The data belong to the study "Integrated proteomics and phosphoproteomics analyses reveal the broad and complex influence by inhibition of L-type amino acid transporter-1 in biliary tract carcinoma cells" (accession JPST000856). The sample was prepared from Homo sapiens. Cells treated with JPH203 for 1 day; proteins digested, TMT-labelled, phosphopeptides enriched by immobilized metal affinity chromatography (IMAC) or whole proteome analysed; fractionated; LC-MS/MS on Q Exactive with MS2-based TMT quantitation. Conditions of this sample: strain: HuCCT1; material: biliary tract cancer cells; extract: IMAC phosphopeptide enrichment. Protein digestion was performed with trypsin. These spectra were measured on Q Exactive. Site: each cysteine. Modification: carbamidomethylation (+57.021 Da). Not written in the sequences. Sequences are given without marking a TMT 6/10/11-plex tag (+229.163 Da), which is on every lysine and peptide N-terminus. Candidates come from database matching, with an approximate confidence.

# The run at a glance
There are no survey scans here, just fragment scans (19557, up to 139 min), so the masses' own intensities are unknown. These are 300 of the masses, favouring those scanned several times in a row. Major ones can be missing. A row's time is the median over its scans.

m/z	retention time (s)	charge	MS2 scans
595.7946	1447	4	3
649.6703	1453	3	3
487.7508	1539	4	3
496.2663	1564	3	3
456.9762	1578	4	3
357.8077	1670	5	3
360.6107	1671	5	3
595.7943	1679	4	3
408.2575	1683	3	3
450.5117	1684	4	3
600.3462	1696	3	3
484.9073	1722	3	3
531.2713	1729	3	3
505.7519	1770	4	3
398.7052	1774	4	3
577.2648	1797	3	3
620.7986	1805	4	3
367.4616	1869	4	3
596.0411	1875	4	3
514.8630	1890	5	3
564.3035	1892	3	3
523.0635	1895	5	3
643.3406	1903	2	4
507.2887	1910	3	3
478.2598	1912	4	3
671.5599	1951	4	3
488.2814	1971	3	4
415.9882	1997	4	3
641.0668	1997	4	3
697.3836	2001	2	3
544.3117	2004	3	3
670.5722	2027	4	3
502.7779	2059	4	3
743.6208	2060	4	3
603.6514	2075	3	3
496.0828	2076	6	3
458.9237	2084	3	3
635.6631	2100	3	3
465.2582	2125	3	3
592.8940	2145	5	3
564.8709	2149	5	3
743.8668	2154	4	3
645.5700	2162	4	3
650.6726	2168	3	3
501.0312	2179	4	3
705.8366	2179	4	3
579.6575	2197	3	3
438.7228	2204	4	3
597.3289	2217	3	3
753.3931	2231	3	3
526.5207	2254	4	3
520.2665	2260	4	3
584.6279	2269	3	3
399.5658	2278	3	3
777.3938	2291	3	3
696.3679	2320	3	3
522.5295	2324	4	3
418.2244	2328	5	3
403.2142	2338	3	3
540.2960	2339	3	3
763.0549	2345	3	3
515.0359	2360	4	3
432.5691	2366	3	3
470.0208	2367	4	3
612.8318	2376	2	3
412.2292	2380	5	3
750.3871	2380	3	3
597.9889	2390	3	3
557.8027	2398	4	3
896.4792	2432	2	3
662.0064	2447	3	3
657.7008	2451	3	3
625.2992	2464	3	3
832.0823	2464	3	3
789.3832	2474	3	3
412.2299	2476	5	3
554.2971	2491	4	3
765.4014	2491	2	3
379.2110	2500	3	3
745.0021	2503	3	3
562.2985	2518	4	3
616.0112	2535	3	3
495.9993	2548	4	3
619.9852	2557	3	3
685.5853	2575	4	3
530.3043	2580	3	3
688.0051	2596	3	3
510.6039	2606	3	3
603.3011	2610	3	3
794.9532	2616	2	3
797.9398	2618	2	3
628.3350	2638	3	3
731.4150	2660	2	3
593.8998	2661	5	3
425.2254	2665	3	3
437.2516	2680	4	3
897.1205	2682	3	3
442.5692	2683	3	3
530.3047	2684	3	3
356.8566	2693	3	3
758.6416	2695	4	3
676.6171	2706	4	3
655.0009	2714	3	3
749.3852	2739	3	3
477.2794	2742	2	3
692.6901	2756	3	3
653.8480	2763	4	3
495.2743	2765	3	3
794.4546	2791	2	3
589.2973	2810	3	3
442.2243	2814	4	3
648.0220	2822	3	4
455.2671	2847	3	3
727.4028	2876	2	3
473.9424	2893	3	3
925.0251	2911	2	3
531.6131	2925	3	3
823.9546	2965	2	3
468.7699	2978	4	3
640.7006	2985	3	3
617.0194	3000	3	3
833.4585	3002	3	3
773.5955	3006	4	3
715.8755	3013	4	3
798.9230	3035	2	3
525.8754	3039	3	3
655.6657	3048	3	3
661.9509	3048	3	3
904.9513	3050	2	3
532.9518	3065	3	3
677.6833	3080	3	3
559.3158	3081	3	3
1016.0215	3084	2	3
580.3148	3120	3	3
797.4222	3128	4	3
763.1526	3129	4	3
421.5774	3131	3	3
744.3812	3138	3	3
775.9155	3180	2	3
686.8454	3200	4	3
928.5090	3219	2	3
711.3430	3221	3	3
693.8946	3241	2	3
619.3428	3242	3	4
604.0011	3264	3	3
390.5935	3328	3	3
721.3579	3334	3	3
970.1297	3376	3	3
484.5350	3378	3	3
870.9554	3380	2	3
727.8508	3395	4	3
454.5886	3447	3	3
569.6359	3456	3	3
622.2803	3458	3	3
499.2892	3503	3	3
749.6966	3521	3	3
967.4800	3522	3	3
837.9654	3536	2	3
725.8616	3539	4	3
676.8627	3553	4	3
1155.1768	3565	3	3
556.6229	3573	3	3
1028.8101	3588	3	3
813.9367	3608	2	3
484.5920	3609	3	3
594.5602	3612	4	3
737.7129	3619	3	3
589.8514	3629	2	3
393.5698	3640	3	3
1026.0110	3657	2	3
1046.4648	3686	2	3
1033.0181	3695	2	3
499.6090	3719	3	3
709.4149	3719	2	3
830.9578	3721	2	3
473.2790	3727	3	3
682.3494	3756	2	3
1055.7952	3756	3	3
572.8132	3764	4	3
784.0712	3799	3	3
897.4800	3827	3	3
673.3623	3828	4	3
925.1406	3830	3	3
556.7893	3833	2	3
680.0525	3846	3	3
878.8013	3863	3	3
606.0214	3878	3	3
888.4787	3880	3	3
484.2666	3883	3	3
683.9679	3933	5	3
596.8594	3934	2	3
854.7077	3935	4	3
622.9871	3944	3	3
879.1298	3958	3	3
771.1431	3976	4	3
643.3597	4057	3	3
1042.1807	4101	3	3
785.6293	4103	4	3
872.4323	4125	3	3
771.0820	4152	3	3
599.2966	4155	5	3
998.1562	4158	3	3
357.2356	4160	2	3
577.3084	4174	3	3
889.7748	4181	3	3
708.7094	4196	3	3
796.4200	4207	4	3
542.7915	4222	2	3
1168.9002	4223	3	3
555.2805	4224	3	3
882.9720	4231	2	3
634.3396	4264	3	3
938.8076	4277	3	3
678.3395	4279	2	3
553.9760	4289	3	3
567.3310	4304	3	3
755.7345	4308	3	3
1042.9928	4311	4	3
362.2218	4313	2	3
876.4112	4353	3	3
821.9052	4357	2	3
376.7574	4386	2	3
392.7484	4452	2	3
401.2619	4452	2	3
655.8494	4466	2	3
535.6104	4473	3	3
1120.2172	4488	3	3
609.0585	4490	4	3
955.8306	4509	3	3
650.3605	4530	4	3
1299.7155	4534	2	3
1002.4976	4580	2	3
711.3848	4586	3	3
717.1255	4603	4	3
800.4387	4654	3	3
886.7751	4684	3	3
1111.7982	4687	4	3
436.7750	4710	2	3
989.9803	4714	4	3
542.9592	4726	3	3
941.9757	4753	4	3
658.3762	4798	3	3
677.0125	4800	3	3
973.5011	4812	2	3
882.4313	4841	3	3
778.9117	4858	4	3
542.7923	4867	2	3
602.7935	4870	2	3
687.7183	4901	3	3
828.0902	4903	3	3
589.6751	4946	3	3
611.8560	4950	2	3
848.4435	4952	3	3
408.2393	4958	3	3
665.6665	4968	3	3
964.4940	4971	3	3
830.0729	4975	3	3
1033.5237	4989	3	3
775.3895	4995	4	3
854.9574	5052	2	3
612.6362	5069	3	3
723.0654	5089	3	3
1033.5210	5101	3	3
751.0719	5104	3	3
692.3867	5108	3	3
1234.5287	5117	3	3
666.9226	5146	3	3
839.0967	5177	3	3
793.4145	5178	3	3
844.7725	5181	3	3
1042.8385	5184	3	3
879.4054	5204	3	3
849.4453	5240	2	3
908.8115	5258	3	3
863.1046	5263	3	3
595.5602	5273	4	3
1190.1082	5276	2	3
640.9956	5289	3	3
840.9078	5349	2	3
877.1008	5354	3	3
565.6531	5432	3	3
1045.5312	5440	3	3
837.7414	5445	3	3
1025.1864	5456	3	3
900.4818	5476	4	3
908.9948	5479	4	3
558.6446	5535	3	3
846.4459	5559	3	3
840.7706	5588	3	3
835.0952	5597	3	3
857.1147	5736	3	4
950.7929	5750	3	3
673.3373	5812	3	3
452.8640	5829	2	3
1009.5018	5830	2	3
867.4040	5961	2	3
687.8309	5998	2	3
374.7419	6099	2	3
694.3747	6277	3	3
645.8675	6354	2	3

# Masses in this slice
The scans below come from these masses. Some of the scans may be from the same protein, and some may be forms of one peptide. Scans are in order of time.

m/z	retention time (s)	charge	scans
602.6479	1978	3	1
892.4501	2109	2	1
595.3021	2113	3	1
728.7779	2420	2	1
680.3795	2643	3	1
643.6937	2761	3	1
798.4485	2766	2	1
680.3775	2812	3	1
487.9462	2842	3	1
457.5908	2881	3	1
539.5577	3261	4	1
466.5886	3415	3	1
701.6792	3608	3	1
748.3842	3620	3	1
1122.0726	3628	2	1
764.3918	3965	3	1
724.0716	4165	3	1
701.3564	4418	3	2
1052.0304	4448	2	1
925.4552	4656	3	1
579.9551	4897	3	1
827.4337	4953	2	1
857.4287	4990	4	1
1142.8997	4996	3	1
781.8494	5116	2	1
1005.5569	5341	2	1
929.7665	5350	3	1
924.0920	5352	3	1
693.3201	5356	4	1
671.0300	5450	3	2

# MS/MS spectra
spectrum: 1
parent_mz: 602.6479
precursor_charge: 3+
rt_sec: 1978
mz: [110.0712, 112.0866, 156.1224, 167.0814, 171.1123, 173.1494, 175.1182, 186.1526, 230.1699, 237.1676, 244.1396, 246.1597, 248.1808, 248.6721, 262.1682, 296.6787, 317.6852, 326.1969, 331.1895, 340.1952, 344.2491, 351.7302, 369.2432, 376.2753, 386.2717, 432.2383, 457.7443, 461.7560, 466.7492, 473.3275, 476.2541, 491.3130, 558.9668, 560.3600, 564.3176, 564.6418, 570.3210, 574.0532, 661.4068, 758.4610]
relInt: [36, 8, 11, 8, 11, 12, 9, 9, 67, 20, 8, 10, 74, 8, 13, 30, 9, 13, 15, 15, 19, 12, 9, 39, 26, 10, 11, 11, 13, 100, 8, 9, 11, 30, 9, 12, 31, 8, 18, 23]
Explained peaks: {"y1 +K": 376.2753, "y2 +P": 473.3275, "y2²⁺": 237.1676, "y3 +S": 560.3600, "y4 +T": 661.4068, "y5 +P": 758.4610, "b1 +R": 386.2717, "b2²⁺ +H": 262.1682, "b3-H3PO4²⁺": 296.6787, "b4-H3PO4²⁺": 340.1952, "b6-H3PO4²⁺": 432.2383, "H immonium": 110.0712, "R-NH3 immonium": 112.0866, "cleaved tag": 230.1699}
First choice: RHS[Phospho]SPSSPTSPK
P(correct): 80%
Alternative assignments: RHSS[Phospho]PSSPTSPK, 20%
The site of the modification is ambiguous.
From: Cyclin-dependent kinase 14 (CDK14, O94921)

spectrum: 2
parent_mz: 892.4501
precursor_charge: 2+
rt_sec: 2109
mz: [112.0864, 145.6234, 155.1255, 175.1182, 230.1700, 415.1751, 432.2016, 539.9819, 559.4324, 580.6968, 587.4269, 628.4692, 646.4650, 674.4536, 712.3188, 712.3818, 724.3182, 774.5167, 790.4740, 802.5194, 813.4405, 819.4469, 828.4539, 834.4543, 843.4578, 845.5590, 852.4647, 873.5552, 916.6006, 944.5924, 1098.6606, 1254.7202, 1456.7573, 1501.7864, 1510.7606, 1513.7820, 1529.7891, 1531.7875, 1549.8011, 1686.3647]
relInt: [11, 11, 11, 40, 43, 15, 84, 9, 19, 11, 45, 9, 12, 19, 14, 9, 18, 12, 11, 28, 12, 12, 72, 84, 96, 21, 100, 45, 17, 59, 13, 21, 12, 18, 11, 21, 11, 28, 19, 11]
Explained peaks: {"y1 +R": 175.1182, "y3 +PC": 432.2016, "b1 +K": 587.4269, "b2 +S": 674.4536, "b3 +Q": 802.5194, "b4 +A": 873.5552, "b5 +A": 944.5924, "b7 +PG": 1098.6606, "y3-NH3": 415.1751, "b9-H3PO4": 1254.7202, "a1": 559.4324, "a2": 646.4650, "a3": 774.5167, "a4": 845.5590, "a5": 916.6006, "precursor-H3PO4²⁺": 843.4578, "R-NH3 immonium": 112.0864, "cleaved tag": 230.1700}
First choice: KSQAAPGSS[Phospho]PCR
P(correct): 95%
From: Actin filament-associated protein 1 (AFAP1, Q8N556)

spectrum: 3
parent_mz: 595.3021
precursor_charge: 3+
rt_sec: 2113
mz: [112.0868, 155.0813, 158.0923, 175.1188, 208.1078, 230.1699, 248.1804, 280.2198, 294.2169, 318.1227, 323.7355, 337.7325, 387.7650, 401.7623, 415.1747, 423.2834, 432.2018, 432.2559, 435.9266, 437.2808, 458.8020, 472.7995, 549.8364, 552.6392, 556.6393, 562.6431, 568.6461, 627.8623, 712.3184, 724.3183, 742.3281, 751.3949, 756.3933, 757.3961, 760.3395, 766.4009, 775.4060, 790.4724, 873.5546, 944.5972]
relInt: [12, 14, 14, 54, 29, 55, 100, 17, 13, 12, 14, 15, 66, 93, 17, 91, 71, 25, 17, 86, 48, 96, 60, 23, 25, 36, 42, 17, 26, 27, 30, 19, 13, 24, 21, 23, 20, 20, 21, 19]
The same neutral mass as scan 2, in a different charge state and at about the same time. Shared peaks include that scan's b4, b5, y1 and y3.
Explained peaks: {"y1 +R": 175.1188, "y3 +PC": 432.2018, "b1²⁺ +K": 294.2169, "b2²⁺ +S": 337.7325, "b3²⁺ +Q": 401.7623, "b4 +A": 873.5546, "b4²⁺": 437.2808, "b5 +A": 944.5972, "b5²⁺": 472.7995, "b7²⁺ +PG": 549.8364, "y1-NH3": 158.0923, "y2-NH3": 318.1227, "y3-NH3": 415.1747, "y7-H3PO4": 742.3281, "b9-H3PO4²⁺": 627.8623, "precursor-H3PO4³⁺": 562.6431, "internal PG": 155.0813, "R-NH3 immonium": 112.0868, "cleaved tag": 230.1699}
First choice: KSQAAPGSS[Phospho]PCR
P(correct): 80%
Alternative assignments: KSQAAPGS[Phospho]SPCR, 20%
The site of the modification is ambiguous.
From: Actin filament-associated protein 1 (AFAP1, Q8N556)

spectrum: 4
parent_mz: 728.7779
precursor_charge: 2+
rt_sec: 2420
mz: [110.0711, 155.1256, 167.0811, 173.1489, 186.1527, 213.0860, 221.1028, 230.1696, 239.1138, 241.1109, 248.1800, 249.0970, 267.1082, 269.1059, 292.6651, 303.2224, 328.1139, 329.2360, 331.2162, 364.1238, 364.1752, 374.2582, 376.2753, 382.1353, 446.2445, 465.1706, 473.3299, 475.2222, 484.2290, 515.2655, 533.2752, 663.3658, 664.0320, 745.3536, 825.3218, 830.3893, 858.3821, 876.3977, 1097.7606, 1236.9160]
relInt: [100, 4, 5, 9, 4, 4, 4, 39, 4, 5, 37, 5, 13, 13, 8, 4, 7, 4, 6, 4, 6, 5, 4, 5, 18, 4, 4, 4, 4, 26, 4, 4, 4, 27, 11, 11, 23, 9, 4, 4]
Explained peaks: {"b1 +T": 331.2162, "b2 +D": 446.2445, "b5 +S[Phospho]PD": 825.3218, "b3-H3PO4": 515.2655, "b6-H3PO4": 858.3821, "a1": 303.2224, "internal PD": 213.0860, "internal HE-CO": 239.1138, "internal MH-CO": 241.1109, "internal HE-H2O": 249.0970, "internal HE": 267.1082, "internal MH": 269.1059, "internal HED-H2O": 364.1238, "internal HED": 382.1353, "H immonium": 110.0711, "cleaved tag": 230.1696}
First choice: TDS[Phospho]PDMHEDT
P(correct): 55%
Alternative assignments: TDSPDMHEDT[Phospho], 40%
The site of the modification is ambiguous.
From: DET1- and DDB1-associated protein 1 (DDA1, Q9BW61)

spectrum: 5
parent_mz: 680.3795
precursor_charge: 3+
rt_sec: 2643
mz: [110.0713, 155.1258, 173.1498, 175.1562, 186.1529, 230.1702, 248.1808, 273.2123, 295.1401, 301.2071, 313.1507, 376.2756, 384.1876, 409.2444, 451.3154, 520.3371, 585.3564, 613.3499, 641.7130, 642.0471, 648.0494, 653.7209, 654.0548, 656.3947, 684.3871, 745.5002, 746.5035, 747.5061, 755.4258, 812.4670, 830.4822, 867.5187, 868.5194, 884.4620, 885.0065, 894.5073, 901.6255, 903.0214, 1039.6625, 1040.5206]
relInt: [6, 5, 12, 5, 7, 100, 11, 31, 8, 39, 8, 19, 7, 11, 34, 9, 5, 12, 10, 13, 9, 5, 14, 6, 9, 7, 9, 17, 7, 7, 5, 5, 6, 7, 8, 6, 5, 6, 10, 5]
Explained peaks: {"y1 +K": 376.2756, "y4 +PAK": 901.6255, "y4²⁺": 451.3154, "b1 +A": 301.2071, "b4 +PSQ": 613.3499, "b5 +A": 684.3871, "b6 +A": 755.4258, "b7 +E": 884.4620, "b9-H3PO4": 1040.5206, "a1": 273.2123, "a4": 585.3564, "a5": 656.3947, "internal PSQ-H2O": 295.1401, "internal PSQ": 313.1507, "internal PSQA": 384.1876, "cleaved tag": 230.1702}
First choice: APSQAAESS[Phospho]PAKK
P(correct): 80%
Alternative assignments: APSQAAES[Phospho]SPAKK, 20%
The site of the modification is ambiguous.
From: RalBP1-associated Eps domain-containing protein 2 (REPS2, Q8NFH8)

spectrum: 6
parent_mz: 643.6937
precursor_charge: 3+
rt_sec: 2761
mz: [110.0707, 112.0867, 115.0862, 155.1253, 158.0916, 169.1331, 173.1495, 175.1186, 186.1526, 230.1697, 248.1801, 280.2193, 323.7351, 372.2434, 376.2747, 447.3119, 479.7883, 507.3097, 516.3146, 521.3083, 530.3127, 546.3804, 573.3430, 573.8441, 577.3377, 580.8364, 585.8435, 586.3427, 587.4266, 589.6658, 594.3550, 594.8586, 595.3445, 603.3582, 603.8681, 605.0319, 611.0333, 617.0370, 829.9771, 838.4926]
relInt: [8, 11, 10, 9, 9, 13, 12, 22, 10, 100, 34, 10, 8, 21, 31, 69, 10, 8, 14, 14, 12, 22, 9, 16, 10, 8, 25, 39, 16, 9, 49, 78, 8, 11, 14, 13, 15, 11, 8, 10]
Explained peaks: {"y1 +K": 376.2747, "y2 +A": 447.3119, "y3 +V": 546.3804, "b1 +K": 587.4266, "b3-H3PO4²⁺": 372.2434, "b6-H3PO4²⁺": 479.7883, "b7-H3PO4²⁺": 530.3127, "precursor-H3PO4³⁺": 611.0333, "cleaved tag": 230.1697}
First choice: KSS[Phospho]GTGTEPVAK
P(correct): 70%
Alternative assignments: KS[Phospho]SGTGTEPVAK, 25%
The site of the modification is ambiguous.
From: Aftiphilin (AFTPH, Q6ULP2)

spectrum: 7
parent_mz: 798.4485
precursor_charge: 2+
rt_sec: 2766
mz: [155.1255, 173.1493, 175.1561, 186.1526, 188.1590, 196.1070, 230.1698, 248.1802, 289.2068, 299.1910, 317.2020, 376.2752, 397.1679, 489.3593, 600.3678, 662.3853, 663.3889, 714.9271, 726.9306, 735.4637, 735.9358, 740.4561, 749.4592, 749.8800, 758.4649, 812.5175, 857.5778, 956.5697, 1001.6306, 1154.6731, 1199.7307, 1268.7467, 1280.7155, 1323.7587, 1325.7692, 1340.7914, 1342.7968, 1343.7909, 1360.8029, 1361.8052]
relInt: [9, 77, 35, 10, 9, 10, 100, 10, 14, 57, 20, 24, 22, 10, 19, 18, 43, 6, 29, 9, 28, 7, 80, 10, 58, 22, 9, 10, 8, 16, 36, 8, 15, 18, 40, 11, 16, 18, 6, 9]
Explained peaks: {"y1 +K": 376.2752, "y3 +HS": 600.3678, "y6 +KQN": 1199.7307, "b1 +S[Phospho]": 397.1679, "precursor-H3PO4²⁺": 749.4592, "cleaved tag": 230.1698}
First choice: S[Phospho]KQNHSK
P(correct): 25%
From: Ran-binding protein 10 (RANBP10, Q6VN20), if the peptide is right

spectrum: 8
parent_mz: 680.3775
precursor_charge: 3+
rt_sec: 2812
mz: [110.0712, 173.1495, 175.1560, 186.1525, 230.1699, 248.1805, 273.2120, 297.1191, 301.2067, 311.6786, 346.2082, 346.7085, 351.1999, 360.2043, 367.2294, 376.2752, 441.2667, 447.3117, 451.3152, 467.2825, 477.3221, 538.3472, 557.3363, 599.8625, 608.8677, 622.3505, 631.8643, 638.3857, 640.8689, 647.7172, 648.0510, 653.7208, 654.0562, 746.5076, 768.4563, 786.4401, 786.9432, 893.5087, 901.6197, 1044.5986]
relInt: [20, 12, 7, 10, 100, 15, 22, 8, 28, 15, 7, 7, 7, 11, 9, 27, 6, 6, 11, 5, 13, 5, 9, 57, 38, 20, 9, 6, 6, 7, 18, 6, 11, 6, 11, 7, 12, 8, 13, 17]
Explained peaks: {"y1 +K": 376.2752, "y4 +PAK": 901.6197, "y4²⁺": 451.3152, "y6²⁺ +SS": 538.3472, "y8²⁺ +AE": 638.3857, "b1 +A": 301.2067, "b3-H3PO4": 467.2825, "a1": 273.2120, "precursor-H3PO4³⁺": 647.7172, "cleaved tag": 230.1699}
First choice: APS[Phospho]QAAESSPAKK
P(correct): 98%
From: RalBP1-associated Eps domain-containing protein 2 (REPS2, Q8NFH8)

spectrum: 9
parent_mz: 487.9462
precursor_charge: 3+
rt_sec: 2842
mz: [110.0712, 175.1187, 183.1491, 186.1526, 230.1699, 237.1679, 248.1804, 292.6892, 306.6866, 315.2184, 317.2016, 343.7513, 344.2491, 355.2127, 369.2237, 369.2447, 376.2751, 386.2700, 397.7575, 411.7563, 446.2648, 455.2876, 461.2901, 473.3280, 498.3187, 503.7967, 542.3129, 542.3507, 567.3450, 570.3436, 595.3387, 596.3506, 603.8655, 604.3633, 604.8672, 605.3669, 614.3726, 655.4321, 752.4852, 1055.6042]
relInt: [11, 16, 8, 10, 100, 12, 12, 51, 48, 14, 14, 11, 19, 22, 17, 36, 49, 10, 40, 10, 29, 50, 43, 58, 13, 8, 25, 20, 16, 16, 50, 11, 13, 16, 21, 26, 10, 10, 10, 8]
Explained peaks: {"y1 +K": 376.2751, "y2 +P": 473.3280, "y2²⁺": 237.1679, "b1 +R": 386.2700, "b3²⁺ +PE": 306.6866, "b4²⁺ +P": 355.2127, "b5²⁺ +L": 411.7563, "y3-H3PO4": 542.3507, "y4-H3PO4": 655.4321, "y5-H3PO4": 752.4852, "b3-NH3": 595.3387, "b6-H3PO4²⁺": 446.2648, "precursor-H3PO4³⁺": 455.2876, "cleaved tag": 230.1699}
First choice: RPEPLS[Phospho]PK
P(correct): 99%
From: Opioid growth factor receptor (OGFR, Q9NZT2)

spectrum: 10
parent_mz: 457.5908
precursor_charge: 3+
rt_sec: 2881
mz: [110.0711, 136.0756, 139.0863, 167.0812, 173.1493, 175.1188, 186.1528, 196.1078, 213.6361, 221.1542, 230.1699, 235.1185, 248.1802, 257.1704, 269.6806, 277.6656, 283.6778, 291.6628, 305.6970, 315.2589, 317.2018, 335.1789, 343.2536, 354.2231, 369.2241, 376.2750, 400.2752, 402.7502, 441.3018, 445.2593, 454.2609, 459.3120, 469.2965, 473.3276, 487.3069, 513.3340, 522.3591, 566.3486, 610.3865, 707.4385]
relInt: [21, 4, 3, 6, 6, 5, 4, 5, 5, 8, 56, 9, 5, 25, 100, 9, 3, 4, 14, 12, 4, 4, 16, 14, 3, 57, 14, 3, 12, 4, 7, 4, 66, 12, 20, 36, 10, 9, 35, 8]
Explained peaks: {"y1 +K": 376.2750, "y2 +H": 513.3340, "y2²⁺": 257.1704, "y3 +P": 610.3865, "y3²⁺": 305.6970, "y4 +P": 707.4385, "y4²⁺": 354.2231, "y5²⁺ +P": 402.7502, "b1 +L": 343.2536, "b2 +G": 400.2752, "b3-H3PO4": 469.2965, "b4-H3PO4": 566.3486, "a1": 315.2589, "internal PH": 235.1185, "H immonium": 110.0711, "cleaved tag": 230.1699}
First choice: LGS[Phospho]PPPHK
P(correct): 99%
From: Switch-associated protein 70 (SWAP70, Q9UH65)

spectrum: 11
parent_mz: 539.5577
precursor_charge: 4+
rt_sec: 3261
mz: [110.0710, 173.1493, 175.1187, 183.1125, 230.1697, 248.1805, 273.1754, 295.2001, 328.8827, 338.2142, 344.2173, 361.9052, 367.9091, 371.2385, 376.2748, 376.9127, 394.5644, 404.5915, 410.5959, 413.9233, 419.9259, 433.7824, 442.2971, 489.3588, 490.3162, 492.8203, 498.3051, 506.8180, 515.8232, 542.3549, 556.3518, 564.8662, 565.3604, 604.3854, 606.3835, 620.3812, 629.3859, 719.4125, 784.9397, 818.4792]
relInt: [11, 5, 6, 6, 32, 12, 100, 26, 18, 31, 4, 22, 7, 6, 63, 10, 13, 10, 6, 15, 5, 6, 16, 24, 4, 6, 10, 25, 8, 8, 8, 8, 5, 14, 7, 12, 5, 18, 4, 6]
Explained peaks: {"y1 +K": 376.2748, "y2 +I": 489.3588, "y3 +D": 604.3854, "y4 +D": 719.4125, "y5 +V": 818.4792, "b4-H3PO4²⁺": 442.2971, "b5-H3PO4²⁺": 506.8180, "b6-H3PO4²⁺": 556.3518, "b7-H3PO4²⁺": 620.3812, "b10-H3PO4²⁺": 784.9397, "cleaved tag": 230.1697}
First choice: RKGT[Phospho]EVQVDDIK
P(correct): 99%
From: RuvB-like 2 (RUVBL2, Q9Y230)

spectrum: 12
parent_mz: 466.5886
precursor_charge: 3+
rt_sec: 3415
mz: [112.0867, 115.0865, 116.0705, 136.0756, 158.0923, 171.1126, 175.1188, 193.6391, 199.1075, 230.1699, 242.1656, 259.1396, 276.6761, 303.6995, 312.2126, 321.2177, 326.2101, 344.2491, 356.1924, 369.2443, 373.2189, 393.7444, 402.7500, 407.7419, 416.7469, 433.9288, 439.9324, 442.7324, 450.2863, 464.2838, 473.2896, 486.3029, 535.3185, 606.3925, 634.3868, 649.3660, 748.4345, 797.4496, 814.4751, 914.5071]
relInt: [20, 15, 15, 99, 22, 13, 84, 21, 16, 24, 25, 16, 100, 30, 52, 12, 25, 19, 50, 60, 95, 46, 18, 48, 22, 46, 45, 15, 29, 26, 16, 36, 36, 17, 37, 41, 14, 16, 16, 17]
Explained peaks: {"y1 +R": 175.1188, "y3 +PT": 373.2189, "y4 +L": 486.3029, "y5 +Y": 649.3660, "y6 +V": 748.4345, "b1²⁺ +R": 193.6391, "b2²⁺ +P": 242.1656, "y1-NH3": 158.0923, "y2-NH3": 259.1396, "y3-NH3": 356.1924, "y8-H3PO4": 914.5071, "b3-H3PO4²⁺": 276.6761, "b4-H3PO4²⁺": 326.2101, "b5-H3PO4": 814.4751, "b5-H3PO4²⁺": 407.7419, "b6-H3PO4²⁺": 464.2838, "precursor-H3PO4³⁺": 433.9288, "internal PT-CO": 171.1126, "internal PT": 199.1075, "R-NH3 immonium": 112.0867, "Y immonium": 136.0756, "cleaved tag": 230.1699}
First choice: RPS[Phospho]VYLPTR
P(correct): 99%
From: DET1- and DDB1-associated protein 1 (DDA1, Q9BW61)

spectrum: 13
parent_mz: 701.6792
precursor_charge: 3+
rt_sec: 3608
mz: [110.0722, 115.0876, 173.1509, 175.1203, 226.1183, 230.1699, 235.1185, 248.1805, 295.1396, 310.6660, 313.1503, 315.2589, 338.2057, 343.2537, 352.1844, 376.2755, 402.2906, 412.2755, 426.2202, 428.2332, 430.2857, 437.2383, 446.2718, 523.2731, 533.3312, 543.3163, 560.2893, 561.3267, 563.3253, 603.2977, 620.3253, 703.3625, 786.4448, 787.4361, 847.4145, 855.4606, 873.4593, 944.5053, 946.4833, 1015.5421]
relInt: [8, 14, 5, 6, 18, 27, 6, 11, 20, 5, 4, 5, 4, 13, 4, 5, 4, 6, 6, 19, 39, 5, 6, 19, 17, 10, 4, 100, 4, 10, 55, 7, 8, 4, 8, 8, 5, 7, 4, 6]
Explained peaks: {"y1 +R": 175.1203, "y3 +HN": 426.2202, "y4 +P": 523.2731, "y5 +P": 620.3253, "y5²⁺": 310.6660, "b1 +L": 343.2537, "b2 +S": 430.2857, "b3 +M": 561.3267, "b7": 944.5053, "b8 +A": 1015.5421, "y5-NH3": 603.2977, "y6-H3PO4": 703.3625, "y6-H3PO4²⁺": 352.1844, "b2-H2O": 412.2755, "b3-H2O": 543.3163, "b6-H2O": 855.4606, "a1": 315.2589, "a2": 402.2906, "a3": 533.3312, "internal PQ": 226.1183, "internal PH": 235.1185, "internal PQS-H2O": 295.1396, "internal PQS": 313.1503, "H immonium": 110.0722, "cleaved tag": 230.1699}
First choice: LSMPQSAAVSTT[Phospho]PPHNR
P(correct): 95%
From: Ral GTPase-activating protein subunit beta (RALGAPB, Q86X10)

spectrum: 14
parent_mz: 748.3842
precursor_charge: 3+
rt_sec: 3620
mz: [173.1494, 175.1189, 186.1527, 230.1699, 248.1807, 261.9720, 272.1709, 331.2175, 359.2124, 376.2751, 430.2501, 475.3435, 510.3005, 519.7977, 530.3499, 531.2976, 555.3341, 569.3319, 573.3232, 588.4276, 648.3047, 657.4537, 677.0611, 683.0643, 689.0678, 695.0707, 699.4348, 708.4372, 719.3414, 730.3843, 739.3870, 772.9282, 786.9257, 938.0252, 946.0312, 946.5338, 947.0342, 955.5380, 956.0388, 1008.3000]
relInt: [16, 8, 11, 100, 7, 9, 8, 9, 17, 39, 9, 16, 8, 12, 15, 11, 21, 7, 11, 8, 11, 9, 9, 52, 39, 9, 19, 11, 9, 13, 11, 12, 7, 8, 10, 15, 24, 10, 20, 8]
Explained peaks: {"y1 +K": 376.2751, "y2 +V": 475.3435, "y3 +I": 588.4276, "b1 +E": 359.2124, "b2 +A": 430.2501, "b3 +T": 531.2976, "b5²⁺ +MK": 510.3005, "y4-H3PO4": 657.4537, "b7-H3PO4²⁺": 573.3232, "a1": 331.2175, "cleaved tag": 230.1699}
First choice: EATMKGS[Phospho]SSAS[Phospho]IVK
P(correct): 60%
Alternative assignments: EATMKGS[Phospho]SS[Phospho]ASIVK, 10%; EATMKGS[Phospho]S[Phospho]SASIVK, 10%; EATMKGSS[Phospho]SAS[Phospho]IVK, 5%
The site of the modification is ambiguous.
From: Desmoglein-2 (DSG2, Q14126)

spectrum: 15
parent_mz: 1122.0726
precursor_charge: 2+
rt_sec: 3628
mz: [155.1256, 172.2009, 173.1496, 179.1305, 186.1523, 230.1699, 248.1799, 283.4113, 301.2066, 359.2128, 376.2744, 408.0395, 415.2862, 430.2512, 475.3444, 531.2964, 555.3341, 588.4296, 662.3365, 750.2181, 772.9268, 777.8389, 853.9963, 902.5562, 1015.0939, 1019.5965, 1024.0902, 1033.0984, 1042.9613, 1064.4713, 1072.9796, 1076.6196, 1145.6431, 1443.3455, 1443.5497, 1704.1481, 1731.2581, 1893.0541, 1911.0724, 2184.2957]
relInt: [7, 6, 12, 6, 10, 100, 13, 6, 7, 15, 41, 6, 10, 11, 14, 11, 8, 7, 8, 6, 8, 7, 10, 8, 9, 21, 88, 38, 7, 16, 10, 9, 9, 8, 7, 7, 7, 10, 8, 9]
Explained peaks: {"y1 +K": 376.2744, "y2 +V": 475.3444, "y3 +I": 588.4296, "b1 +E": 359.2128, "b2 +A": 430.2512, "b3 +T": 531.2964, "b4 +M": 662.3365, "b5 +K": 1019.5965, "b6 +G": 1076.6196, "y7-H3PO4": 902.5562, "b7-H3PO4": 1145.6431, "cleaved tag": 230.1699}
First choice: EATMKGS[Phospho]SSAS[Phospho]IVK
P(correct): 35%
Alternative assignments: EATMKGS[Phospho]SS[Phospho]ASIVK, 30%; EATMKGS[Phospho]S[Phospho]SASIVK, 25%
The site of the modification is ambiguous.
From: Desmoglein-2 (DSG2, Q14126)

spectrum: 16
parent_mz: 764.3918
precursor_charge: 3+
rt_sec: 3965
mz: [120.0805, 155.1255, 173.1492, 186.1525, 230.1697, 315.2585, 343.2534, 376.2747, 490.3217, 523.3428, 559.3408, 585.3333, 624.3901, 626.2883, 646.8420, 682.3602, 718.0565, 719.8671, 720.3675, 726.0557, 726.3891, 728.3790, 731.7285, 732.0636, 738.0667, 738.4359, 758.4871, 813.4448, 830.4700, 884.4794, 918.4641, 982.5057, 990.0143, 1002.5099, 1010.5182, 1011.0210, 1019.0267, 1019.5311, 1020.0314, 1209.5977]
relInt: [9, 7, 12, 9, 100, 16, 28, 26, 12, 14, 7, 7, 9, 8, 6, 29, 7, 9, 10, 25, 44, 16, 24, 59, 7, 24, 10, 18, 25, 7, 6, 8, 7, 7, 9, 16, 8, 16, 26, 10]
Explained peaks: {"y1 +K": 376.2747, "y2 +F": 523.3428, "y3 +T": 624.3901, "y4 +N": 738.4359, "y6 +ED": 982.5057, "y9²⁺ +PGR": 646.8420, "y10²⁺ +A": 682.3602, "b1 +L": 343.2534, "b2 +F": 490.3217, "b3-H3PO4": 559.3408, "b5-H3PO4": 830.4700, "b11-H3PO4²⁺": 728.3790, "a1": 315.2585, "precursor-H3PO4³⁺": 731.7285, "F immonium": 120.0805, "cleaved tag": 230.1697, "precursor-H3PO4³⁺ M+1": 732.0636}
First choice: LFS[Phospho]RDAPGREDNTFK
P(correct): 99%
From: Myelin basic protein (MBP, P02686)

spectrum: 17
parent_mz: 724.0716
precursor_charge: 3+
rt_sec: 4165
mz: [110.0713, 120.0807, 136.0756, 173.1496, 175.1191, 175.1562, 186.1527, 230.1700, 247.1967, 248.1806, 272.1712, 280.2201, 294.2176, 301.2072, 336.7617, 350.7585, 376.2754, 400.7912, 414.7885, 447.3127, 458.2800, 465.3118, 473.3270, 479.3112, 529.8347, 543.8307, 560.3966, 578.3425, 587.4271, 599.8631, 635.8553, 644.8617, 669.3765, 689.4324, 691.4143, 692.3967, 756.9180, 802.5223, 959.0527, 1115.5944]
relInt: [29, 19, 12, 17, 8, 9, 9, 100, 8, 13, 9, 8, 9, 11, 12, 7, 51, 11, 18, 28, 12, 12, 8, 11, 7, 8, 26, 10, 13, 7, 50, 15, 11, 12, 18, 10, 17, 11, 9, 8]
Explained peaks: {"y1 +K": 376.2754, "y2 +A": 447.3127, "y3 +L": 560.3966, "y4 +E": 689.4324, "y5 +L": 802.5223, "b1 +K": 587.4271, "b1²⁺": 294.2176, "b2²⁺ +L": 350.7585, "b3²⁺ +Q": 414.7885, "b4²⁺ +E": 479.3112, "b5²⁺ +E": 543.8307, "b6-H3PO4²⁺": 578.3425, "b7-H3PO4²⁺": 635.8553, "b8-H3PO4²⁺": 692.3967, "b9-H3PO4²⁺": 756.9180, "precursor-H3PO4³⁺": 691.4143, "cleaved tag": 230.1700}
First choice: KLQEES[Phospho]DLELAK
P(correct): 99%
From: Eukaryotic translation initiation factor 3 subunit J (EIF3J, O75822)

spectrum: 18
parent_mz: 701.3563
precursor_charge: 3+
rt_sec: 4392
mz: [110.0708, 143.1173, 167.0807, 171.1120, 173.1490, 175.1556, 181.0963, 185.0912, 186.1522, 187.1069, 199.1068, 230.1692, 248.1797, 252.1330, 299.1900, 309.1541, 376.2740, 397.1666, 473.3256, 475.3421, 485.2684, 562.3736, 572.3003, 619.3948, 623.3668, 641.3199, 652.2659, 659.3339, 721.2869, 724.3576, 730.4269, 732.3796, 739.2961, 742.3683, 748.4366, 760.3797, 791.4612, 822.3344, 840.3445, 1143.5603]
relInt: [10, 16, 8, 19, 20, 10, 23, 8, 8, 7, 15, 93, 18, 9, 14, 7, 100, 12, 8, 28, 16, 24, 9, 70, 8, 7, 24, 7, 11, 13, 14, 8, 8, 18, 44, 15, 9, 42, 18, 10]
Explained peaks: {"y1 +K": 376.2740, "y2 +V": 475.3421, "y3 +S": 562.3736, "y4 +G": 619.3948, "y5 +E": 748.4366, "b1 +S[Phospho]": 397.1666, "y5-H2O": 730.4269, "b2-H3PO4": 485.2684, "b3-H3PO4": 572.3003, "b3-H2O": 652.2659, "b4-H3PO4": 659.3339, "b4-H2O": 739.2961, "b5-H3PO4": 760.3797, "b5-H2O": 840.3445, "b10-H3PO4": 1143.5603, "internal GI-CO": 143.1173, "internal GI": 171.1120, "internal TP-H2O": 181.0963, "internal SV": 187.1069, "internal TP": 199.1068, "cleaved tag": 230.1692}
First choice: S[Phospho]WSSTPTAGGIEGSVK
P(correct): 99%
From: CAP-Gly domain-containing linker protein 4 (CLIP4, Q8N3C7)

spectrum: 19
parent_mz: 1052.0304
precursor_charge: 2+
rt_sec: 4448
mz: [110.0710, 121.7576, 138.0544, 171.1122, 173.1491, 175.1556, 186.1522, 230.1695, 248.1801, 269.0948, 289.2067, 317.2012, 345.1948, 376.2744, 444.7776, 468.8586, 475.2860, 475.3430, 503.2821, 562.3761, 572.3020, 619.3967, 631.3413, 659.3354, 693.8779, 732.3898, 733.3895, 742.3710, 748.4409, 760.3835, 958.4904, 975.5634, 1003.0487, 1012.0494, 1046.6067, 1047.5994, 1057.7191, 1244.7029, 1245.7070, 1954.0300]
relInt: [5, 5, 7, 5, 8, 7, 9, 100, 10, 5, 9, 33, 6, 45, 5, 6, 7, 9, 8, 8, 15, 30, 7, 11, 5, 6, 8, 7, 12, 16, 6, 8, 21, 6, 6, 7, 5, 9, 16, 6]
Explained peaks: {"y1 +K": 376.2744, "y2 +V": 475.3430, "y3 +S": 562.3761, "y4 +G": 619.3967, "y5 +E": 748.4409, "y8 +GGI": 975.5634, "y9 +A": 1046.6067, "y11 +PT": 1244.7029, "b1 +S": 317.2012, "b2 +W": 503.2821, "b3-H3PO4": 572.3020, "b4-H3PO4": 659.3354, "b5-H3PO4": 760.3835, "b7-H3PO4": 958.4904, "a1": 289.2067, "a2": 475.2860, "internal GI": 171.1122, "cleaved tag": 230.1695, "y11 M+1": 1245.7070}
First choice: SWS[Phospho]STPTAGGIEGSVK via the M+1 peak
P(correct): 65%
Alternative assignments: SWSST[Phospho]PTAGGIEGSVK via the M+1 peak, 20%; SWSS[Phospho]TPTAGGIEGSVK via the M+1 peak, 15%
The site of the modification is ambiguous.
From: CAP-Gly domain-containing linker protein 4 (CLIP4, Q8N3C7)

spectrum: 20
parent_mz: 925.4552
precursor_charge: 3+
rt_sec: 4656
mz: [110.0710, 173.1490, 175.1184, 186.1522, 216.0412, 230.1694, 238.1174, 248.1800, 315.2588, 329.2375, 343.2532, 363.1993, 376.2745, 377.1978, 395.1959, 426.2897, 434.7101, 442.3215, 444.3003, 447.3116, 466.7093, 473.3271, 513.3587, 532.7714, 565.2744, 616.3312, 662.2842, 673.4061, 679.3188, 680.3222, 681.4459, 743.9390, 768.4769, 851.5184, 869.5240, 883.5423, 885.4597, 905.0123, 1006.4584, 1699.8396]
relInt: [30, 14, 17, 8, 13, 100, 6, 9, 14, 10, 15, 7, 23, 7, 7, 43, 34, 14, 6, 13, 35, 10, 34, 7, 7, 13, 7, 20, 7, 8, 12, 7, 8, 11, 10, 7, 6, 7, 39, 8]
Explained peaks: {"y1 +R": 175.1184, "y5": 565.2744, "y6 +N": 679.3188, "y9 +PTE": 1006.4584, "b1 +V": 329.2375, "b2 +L": 442.3215, "b3 +A": 513.3587, "b5 +PA": 681.4459, "b6 +S": 768.4769, "b7 +T": 869.5240, "y6-NH3": 662.2842, "b7-H2O": 851.5184, "Y(ph) immonium": 216.0412, "cleaved tag": 230.1694}
First choice: VLAPASTLQSSY[Phospho]QIPTENSMTAR
P(correct): 50%
Alternative assignments: VLAPASTLQS[Phospho]SYQIPTENSMTAR, 20%; VLAPASTLQSS[Phospho]YQIPTENSMTAR, 20%
The site of the modification is ambiguous.
From: Desmoglein-2 (DSG2, Q14126)

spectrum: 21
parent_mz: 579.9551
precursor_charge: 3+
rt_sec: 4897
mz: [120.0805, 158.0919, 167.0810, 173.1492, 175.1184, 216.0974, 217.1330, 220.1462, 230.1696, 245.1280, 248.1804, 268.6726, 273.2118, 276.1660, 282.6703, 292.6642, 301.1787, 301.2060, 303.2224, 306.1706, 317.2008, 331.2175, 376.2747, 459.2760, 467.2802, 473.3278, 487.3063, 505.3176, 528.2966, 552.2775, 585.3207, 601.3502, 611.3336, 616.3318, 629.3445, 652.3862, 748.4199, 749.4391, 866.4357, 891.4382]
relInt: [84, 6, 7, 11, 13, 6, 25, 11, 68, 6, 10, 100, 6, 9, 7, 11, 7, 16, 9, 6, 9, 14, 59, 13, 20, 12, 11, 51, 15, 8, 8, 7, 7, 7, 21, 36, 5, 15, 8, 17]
Explained peaks: {"y1 +K": 376.2747, "y2 +E": 505.3176, "y3 +F": 652.3862, "y4 +P": 749.4391, "b1 +T": 331.2175, "b2 +Q": 459.2760, "y2-H2O": 487.3063, "b3-H3PO4": 528.2966, "b4-H3PO4": 629.3445, "b6-H3PO4": 891.4382, "a1": 303.2224, "internal PF-CO": 217.1330, "internal PF": 245.1280, "F immonium": 120.0805, "cleaved tag": 230.1696}
First choice: TQS[Phospho]TFDPFEK
P(correct): 85%
Alternative assignments: TQST[Phospho]FDPFEK, 15%
The site of the modification is ambiguous.
From: Cyclin-dependent kinase 14 (CDK14, O94921)

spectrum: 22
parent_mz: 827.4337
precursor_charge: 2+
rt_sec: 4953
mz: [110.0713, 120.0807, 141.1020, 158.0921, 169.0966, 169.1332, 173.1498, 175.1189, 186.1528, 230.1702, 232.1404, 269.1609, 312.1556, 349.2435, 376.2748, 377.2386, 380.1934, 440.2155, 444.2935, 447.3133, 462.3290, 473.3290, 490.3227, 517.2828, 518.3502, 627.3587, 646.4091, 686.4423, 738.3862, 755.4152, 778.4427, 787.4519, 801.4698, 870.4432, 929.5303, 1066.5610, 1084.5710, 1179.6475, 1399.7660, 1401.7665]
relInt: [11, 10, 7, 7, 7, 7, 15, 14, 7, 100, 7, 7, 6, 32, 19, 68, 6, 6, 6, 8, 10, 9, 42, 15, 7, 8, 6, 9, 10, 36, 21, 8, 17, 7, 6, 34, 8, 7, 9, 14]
Explained peaks: {"y1 +R": 175.1189, "y2 +G": 232.1404, "y4 +LV": 444.2935, "b1 +F": 377.2386, "b2 +L": 490.3227, "b4 +PV": 686.4423, "b5 +D": 801.4698, "b6 +Q": 929.5303, "y1-NH3": 158.0921, "y7-H3PO4": 627.3587, "y8-H3PO4": 755.4152, "y9-H3PO4": 870.4432, "y11-H3PO4": 1066.5610, "y12-H3PO4": 1179.6475, "a1": 349.2435, "a2": 462.3290, "precursor-H3PO4²⁺": 778.4427, "internal PVD": 312.1556, "internal PVDQ": 440.2155, "F immonium": 120.0807, "cleaved tag": 230.1702}
First choice: FLPVDQGGS[Phospho]LVGR
P(correct): 99%
From: Desmoglein-2 (DSG2, Q14126)

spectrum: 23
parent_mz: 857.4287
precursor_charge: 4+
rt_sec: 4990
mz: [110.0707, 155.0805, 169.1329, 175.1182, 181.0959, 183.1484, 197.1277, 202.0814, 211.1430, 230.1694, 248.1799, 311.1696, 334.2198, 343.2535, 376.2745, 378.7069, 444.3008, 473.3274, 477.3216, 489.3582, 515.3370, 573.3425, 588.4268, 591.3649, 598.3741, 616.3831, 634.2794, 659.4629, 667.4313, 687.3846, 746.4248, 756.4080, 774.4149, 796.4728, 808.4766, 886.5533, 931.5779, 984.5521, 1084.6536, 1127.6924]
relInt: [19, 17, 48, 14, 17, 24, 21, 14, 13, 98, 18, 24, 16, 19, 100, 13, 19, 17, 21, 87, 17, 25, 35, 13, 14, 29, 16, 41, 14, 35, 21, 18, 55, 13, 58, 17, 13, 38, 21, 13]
Explained peaks: {"y1 +K": 376.2745, "y2 +L": 489.3582, "y3 +V": 588.4268, "y4 +A": 659.4629, "y7 +NSA": 931.5779, "y9 +PV": 1127.6924, "b2 +TL": 444.3008, "b3 +E": 573.3425, "b4 +N": 687.3846, "b5 +S": 774.4149, "b7 +PI": 984.5521, "b5-H2O": 756.4080, "a5": 746.4248, "internal GP": 155.0805, "internal PV-CO": 169.1329, "internal PI-CO": 183.1484, "internal PV": 197.1277, "internal NS": 202.0814, "internal PI": 211.1430, "internal PVN": 311.1696, "cleaved tag": 230.1694}
First choice: TLENSPISS[Phospho]CDTSDTEGPVPVNSAAVLK
P(correct): 30%
Alternative assignments: TLENSPISSCDTS[Phospho]DTEGPVPVNSAAVLK, 15%; TLENSPIS[Phospho]SCDTSDTEGPVPVNSAAVLK, 15%; TLENSPISSCDT[Phospho]SDTEGPVPVNSAAVLK, 10%
The site of the modification is ambiguous.
From: Actin filament-associated protein 1 (AFAP1, Q8N556), if the peptide is right

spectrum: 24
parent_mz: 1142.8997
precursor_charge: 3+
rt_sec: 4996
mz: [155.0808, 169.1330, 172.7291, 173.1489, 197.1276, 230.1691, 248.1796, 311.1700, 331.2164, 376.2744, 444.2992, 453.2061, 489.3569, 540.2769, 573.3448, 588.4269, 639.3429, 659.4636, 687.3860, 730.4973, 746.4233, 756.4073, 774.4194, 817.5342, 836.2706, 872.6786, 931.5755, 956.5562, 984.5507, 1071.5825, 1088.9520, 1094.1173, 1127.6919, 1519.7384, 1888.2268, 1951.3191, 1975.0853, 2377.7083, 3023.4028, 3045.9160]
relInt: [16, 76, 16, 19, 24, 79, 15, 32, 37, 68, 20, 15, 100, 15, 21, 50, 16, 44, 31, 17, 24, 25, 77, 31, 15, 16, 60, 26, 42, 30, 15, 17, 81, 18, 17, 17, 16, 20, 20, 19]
Explained peaks: {"y1 +K": 376.2744, "y2 +L": 489.3569, "y3 +V": 588.4269, "y4 +A": 659.4636, "y5 +A": 730.4973, "y6 +S": 817.5342, "y7 +N": 931.5755, "y9 +PV": 1127.6919, "b1 +T": 331.2164, "b2 +L": 444.2992, "b3 +E": 573.3448, "b4 +N": 687.3860, "b5 +S": 774.4194, "b7 +PI": 984.5507, "b8 +S": 1071.5825, "b5-H2O": 756.4073, "a5": 746.4233, "a7": 956.5562, "internal GP": 155.0808, "internal PV-CO": 169.1330, "internal PV": 197.1276, "internal PVN": 311.1700, "internal PVNSAA": 540.2769, "cleaved tag": 230.1691}
First choice: TLENSPISS[Phospho]CDTSDTEGPVPVNSAAVLK
P(correct): 45%
Alternative assignments: TLENSPISSCDTS[Phospho]DTEGPVPVNSAAVLK, 20%; TLENSPISSCDT[Phospho]SDTEGPVPVNSAAVLK, 15%; TLENSPISSCDTSDT[Phospho]EGPVPVNSAAVLK, 15%
The site of the modification is ambiguous.
From: Actin filament-associated protein 1 (AFAP1, Q8N556)

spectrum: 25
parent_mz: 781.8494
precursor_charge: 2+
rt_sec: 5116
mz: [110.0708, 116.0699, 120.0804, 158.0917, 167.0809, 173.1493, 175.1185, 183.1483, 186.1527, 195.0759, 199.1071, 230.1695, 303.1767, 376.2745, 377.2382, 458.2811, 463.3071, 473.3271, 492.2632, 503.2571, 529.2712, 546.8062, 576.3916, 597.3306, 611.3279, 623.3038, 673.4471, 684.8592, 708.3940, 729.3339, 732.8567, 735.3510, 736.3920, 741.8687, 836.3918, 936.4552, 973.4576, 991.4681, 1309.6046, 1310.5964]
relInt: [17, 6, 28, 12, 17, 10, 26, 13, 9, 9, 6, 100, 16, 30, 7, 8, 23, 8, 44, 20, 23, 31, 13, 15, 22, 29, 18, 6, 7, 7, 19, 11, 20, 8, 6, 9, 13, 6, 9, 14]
Explained peaks: {"y1 +R": 175.1185, "y3 +GA": 303.1767, "y5 +PE": 529.2712, "b1 +F": 377.2382, "b2 +D": 492.2632, "b3 +M": 623.3038, "b4 +L": 736.3920, "y1-NH3": 158.0917, "y7-H3PO4": 729.3339, "y9-H3PO4": 973.4576, "b6-H3PO4": 936.4552, "a4": 708.3940, "precursor-H3PO4²⁺": 732.8567, "F immonium": 120.0804, "cleaved tag": 230.1695}
First choice: FDMLMS[Phospho]PEGAR
P(correct): 99%
From: Leucine-rich repeat-containing protein 20 (LRRC20, Q8TCA0)

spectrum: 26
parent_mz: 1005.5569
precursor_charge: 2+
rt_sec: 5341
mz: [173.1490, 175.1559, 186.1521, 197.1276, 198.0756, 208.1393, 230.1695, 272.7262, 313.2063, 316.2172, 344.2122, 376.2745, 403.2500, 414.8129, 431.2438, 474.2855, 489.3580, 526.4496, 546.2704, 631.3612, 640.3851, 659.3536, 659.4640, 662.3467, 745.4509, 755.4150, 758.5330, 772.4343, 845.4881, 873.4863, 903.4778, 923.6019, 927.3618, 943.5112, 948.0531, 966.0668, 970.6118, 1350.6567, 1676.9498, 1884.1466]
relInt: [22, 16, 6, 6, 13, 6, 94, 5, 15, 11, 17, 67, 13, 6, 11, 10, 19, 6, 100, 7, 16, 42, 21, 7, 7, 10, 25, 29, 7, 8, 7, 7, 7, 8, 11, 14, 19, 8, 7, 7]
Explained peaks: {"y1 +K": 376.2745, "y2 +L": 489.3580, "y4 +GL": 659.4640, "y5 +V": 758.5330, "y7 +PD": 970.6118, "b1 +N": 344.2122, "b2 +S": 431.2438, "b3 +D": 546.2704, "b4 +L": 659.3536, "b5 +L": 772.4343, "b6 +T": 873.4863, "b5-NH3": 755.4150, "a1": 316.2172, "a2": 403.2500, "a4": 631.3612, "a6": 845.4881, "cleaved tag": 230.1695}
First choice: NSDLLTS[Phospho]PDVGLLK
P(correct): 90%
From: Transcription factor Jun (JUN, P05412)

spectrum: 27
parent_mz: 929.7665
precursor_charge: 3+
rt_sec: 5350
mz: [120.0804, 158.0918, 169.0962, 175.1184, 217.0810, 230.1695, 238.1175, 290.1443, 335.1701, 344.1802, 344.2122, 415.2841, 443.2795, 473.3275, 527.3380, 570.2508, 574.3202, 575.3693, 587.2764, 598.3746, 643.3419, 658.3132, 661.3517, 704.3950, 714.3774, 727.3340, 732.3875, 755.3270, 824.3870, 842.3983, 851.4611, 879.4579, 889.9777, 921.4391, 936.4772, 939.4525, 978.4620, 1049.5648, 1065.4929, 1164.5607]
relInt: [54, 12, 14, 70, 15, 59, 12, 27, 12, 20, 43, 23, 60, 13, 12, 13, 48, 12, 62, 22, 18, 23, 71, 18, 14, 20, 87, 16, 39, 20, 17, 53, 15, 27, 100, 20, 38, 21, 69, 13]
Explained peaks: {"y1 +R": 175.1184, "y2 +D": 290.1443, "y5 +PAE": 587.2764, "y6 +A": 658.3132, "b1 +N": 344.2122, "b2 +V": 443.2795, "y1-NH3": 158.0918, "y5-NH3": 570.2508, "y7-H3PO4": 727.3340, "y8-H3PO4": 824.3870, "y9-H3PO4": 921.4391, "y10-H3PO4": 978.4620, "y11-H3PO4": 1065.4929, "y12-H3PO4": 1164.5607, "a2": 415.2841, "internal AP": 169.0962, "internal TD": 217.0810, "F immonium": 120.0804, "cleaved tag": 230.1695}
First choice: NVM[Oxidation]SAFGLTDDQVSGPPS[Phospho]APAEDR via the M+1 peak
P(correct): 90%
From: Protein TFG (TFG, Q92734)

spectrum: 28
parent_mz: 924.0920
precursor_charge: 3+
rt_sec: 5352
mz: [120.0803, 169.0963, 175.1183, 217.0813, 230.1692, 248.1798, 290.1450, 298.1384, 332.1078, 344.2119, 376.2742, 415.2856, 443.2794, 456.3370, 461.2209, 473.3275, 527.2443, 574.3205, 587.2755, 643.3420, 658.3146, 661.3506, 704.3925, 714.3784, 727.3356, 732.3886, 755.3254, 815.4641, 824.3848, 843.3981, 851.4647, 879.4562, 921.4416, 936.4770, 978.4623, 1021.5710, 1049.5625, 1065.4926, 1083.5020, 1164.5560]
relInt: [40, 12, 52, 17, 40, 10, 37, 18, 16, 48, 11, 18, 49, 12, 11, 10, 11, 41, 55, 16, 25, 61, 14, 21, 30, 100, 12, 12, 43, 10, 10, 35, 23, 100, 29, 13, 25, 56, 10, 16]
Explained peaks: {"y1 +R": 175.1183, "y2 +D": 290.1450, "y5 +PAE": 587.2755, "y6 +A": 658.3146, "b1 +N": 344.2119, "b2 +V": 443.2794, "b3 +M": 574.3205, "b4 +S": 661.3506, "b5 +A": 732.3886, "b6 +F": 879.4562, "b7 +G": 936.4770, "b8 +L": 1049.5625, "y7-H3PO4": 727.3356, "y8-H3PO4": 824.3848, "y9-H3PO4": 921.4416, "y9-H3PO4²⁺": 461.2209, "y10-H3PO4": 978.4623, "y11-H3PO4": 1065.4926, "y12-H3PO4": 1164.5560, "b4-H2O": 643.3420, "b5-H2O": 714.3784, "a2": 415.2856, "a5": 704.3925, "a6": 851.4647, "a8": 1021.5710, "internal AP": 169.0963, "internal TD": 217.0813, "internal PAE": 298.1384, "internal TDD": 332.1078, "F immonium": 120.0803, "cleaved tag": 230.1692}
First choice: NVMSAFGLTDDQVSGPPS[Phospho]APAEDR
P(correct): 99%
From: Protein TFG (TFG, Q92734)

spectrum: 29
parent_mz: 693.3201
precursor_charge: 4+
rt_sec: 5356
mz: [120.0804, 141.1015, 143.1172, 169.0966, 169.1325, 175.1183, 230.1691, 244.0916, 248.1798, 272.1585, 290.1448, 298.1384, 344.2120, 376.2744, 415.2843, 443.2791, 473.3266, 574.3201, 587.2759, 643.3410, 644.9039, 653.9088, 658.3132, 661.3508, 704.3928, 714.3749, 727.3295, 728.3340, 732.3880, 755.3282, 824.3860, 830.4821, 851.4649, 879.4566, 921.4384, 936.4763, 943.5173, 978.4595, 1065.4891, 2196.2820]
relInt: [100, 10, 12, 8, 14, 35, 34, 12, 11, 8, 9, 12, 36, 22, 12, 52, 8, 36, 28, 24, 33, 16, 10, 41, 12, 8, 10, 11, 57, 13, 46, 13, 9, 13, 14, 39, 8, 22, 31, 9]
Same neutral mass as scan 28, in a different charge state and at about the same time. The peaks in common include that scan's b4, b5, b6, b7, y1, y2, y5 and y6.
Explained peaks: {"y1 +R": 175.1183, "y2 +D": 290.1448, "y5 +PAE": 587.2759, "y6 +A": 658.3132, "b1 +N": 344.2120, "b2 +V": 443.2791, "b3 +M": 574.3201, "b4 +S": 661.3508, "b5 +A": 732.3880, "b6 +F": 879.4566, "b7 +G": 936.4763, "y7-H3PO4": 727.3295, "y8-H3PO4": 824.3860, "y9-H3PO4": 921.4384, "y10-H3PO4": 978.4595, "y11-H3PO4": 1065.4891, "b4-H2O": 643.3410, "b5-H2O": 714.3749, "a2": 415.2843, "a5": 704.3928, "a6": 851.4649, "internal AP-CO": 141.1015, "internal AP": 169.0966, "internal DQ": 244.0916, "internal GLT": 272.1585, "internal PAE": 298.1384, "F immonium": 120.0804, "cleaved tag": 230.1691}
First choice: NVMSAFGLTDDQVSGPPS[Phospho]APAEDR
P(correct): 99%
From: Protein TFG (TFG, Q92734)

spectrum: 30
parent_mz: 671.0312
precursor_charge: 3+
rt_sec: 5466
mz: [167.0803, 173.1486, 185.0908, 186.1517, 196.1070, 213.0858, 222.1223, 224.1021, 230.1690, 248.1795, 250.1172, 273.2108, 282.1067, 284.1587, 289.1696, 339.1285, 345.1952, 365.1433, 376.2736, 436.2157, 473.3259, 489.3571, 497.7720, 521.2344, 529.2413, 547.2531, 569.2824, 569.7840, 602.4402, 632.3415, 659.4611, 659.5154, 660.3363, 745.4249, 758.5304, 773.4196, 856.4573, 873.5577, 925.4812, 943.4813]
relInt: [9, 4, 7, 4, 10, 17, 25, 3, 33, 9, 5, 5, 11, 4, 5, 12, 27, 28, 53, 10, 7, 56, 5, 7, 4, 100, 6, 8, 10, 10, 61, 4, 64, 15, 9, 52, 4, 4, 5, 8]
Relative to scan 26, the neutral mass is about 0.97 Da heavier. Shared peaks include that scan's y1, y2, y4 and y5. Shifted by that mass: scan 26's b3 to 547.2531, b4 to 660.3363, b5 to 773.4196.
Explained peaks: {"y1 +K": 376.2736, "y2 +L": 489.3571, "y3 +L": 602.4402, "y4 +G": 659.4611, "y5 +V": 758.5304, "y6 +D": 873.5577, "b1 +N[Deamidated]": 345.1952, "b3 +SD": 547.2531, "b4 +L": 660.3363, "b5 +L": 773.4196, "b3-H2O": 529.2413, "b6-H3PO4": 856.4573, "b7-H3PO4": 943.4813, "a4": 632.3415, "a5": 745.4249, "internal SP-H2O": 167.0803, "internal SP": 185.0908, "internal PD": 213.0858, "cleaved tag": 230.1690}
First choice: N[Deamidated]SDLLT[Phospho]SPDVGLLK
P(correct): 90%
From: Transcription factor Jun (JUN, P05412)

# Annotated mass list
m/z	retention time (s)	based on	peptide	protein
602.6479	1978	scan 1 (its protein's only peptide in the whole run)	RHS[Phospho]SPSSPTSPK (site uncertain)	CDK14 (rests on one peptide)
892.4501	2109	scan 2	KSQAAPGSS[Phospho]PCR	AFAP1
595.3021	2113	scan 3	KSQAAPGSS[Phospho]PCR (site uncertain)	AFAP1
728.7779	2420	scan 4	TDS[Phospho]PDMHEDT (site uncertain)	DDA1
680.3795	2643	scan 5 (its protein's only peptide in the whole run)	APSQAAESS[Phospho]PAKK (site uncertain)	REPS2 (rests on one peptide)
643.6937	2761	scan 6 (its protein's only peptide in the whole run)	KSS[Phospho]GTGTEPVAK (site uncertain)	AFTPH (rests on one peptide)
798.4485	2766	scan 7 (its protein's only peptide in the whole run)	S[Phospho]KQNHSK (only a guess)	RANBP10, if the peptide is right (rests on one peptide)
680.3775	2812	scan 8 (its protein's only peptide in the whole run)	APS[Phospho]QAAESSPAKK	REPS2 (rests on one peptide)
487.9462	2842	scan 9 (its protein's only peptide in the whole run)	RPEPLS[Phospho]PK	OGFR (rests on one peptide)
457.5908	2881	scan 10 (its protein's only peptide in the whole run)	LGS[Phospho]PPPHK	SWAP70 (rests on one peptide)
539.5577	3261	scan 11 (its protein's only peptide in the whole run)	RKGT[Phospho]EVQVDDIK	RUVBL2 (rests on one peptide)
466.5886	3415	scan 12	RPS[Phospho]VYLPTR	DDA1
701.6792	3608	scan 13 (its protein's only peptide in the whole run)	LSMPQSAAVSTT[Phospho]PPHNR	RALGAPB (rests on one peptide)
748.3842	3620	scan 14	EATMKGS[Phospho]SSAS[Phospho]IVK (site uncertain)	DSG2
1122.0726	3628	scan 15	EATMKGS[Phospho]SSAS[Phospho]IVK (site uncertain)	DSG2
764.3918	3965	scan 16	LFS[Phospho]RDAPGREDNTFK	MBP
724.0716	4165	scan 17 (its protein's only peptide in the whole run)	KLQEES[Phospho]DLELAK	EIF3J (rests on one peptide)
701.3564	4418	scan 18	S[Phospho]WSSTPTAGGIEGSVK	CLIP4
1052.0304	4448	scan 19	SWS[Phospho]STPTAGGIEGSVK via the M+1 peak (site uncertain)	CLIP4
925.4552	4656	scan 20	VLAPASTLQSSY[Phospho]QIPTENSMTAR (site uncertain)	DSG2
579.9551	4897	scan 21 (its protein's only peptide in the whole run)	TQS[Phospho]TFDPFEK (site uncertain)	CDK14 (rests on one peptide)
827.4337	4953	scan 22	FLPVDQGGS[Phospho]LVGR	DSG2
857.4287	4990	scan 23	TLENSPISS[Phospho]CDTSDTEGPVPVNSAAVLK (only a guess)	AFAP1, if the peptide is right
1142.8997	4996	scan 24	TLENSPISS[Phospho]CDTSDTEGPVPVNSAAVLK (site uncertain)	AFAP1
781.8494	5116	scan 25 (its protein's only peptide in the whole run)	FDMLMS[Phospho]PEGAR	LRRC20 (rests on one peptide)
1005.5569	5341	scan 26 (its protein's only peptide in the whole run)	NSDLLTS[Phospho]PDVGLLK	JUN (rests on one peptide)
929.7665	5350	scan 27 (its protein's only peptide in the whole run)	NVM[Oxidation]SAFGLTDDQVSGPPS[Phospho]APAEDR via the M+1 peak	TFG (rests on one peptide)
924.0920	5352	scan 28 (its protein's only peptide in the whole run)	NVMSAFGLTDDQVSGPPS[Phospho]APAEDR	TFG (rests on one peptide)
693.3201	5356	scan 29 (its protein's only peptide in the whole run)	NVMSAFGLTDDQVSGPPS[Phospho]APAEDR	TFG (rests on one peptide)
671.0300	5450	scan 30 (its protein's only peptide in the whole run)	N[Deamidated]SDLLT[Phospho]SPDVGLLK	JUN (rests on one peptide)

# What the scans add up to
- Scans 1 and 21: 2 peptides of Cyclin-dependent kinase 14 (CDK14, O94921). These scans cover residues 76-85 and 117-128 of its 469 residues.
- Scans 2, 3 and 24: 2 peptides of Actin filament-associated protein 1 (AFAP1, Q8N556). These scans cover residues 675-714 of its 730 residues. Scan 23 may belong here too.
- Scans 4 and 12: 2 peptides of DET1- and DDB1-associated protein 1 (DDA1, Q9BW61). These scans cover residues 31-39 and 93-102 of its 102 residues.
- Scans 14, 15, 20 and 22: 3 peptides of Desmoglein-2 (DSG2, Q14126). These scans cover residues 672-684, 693-706 and 1050-1072 of its 1118 residues.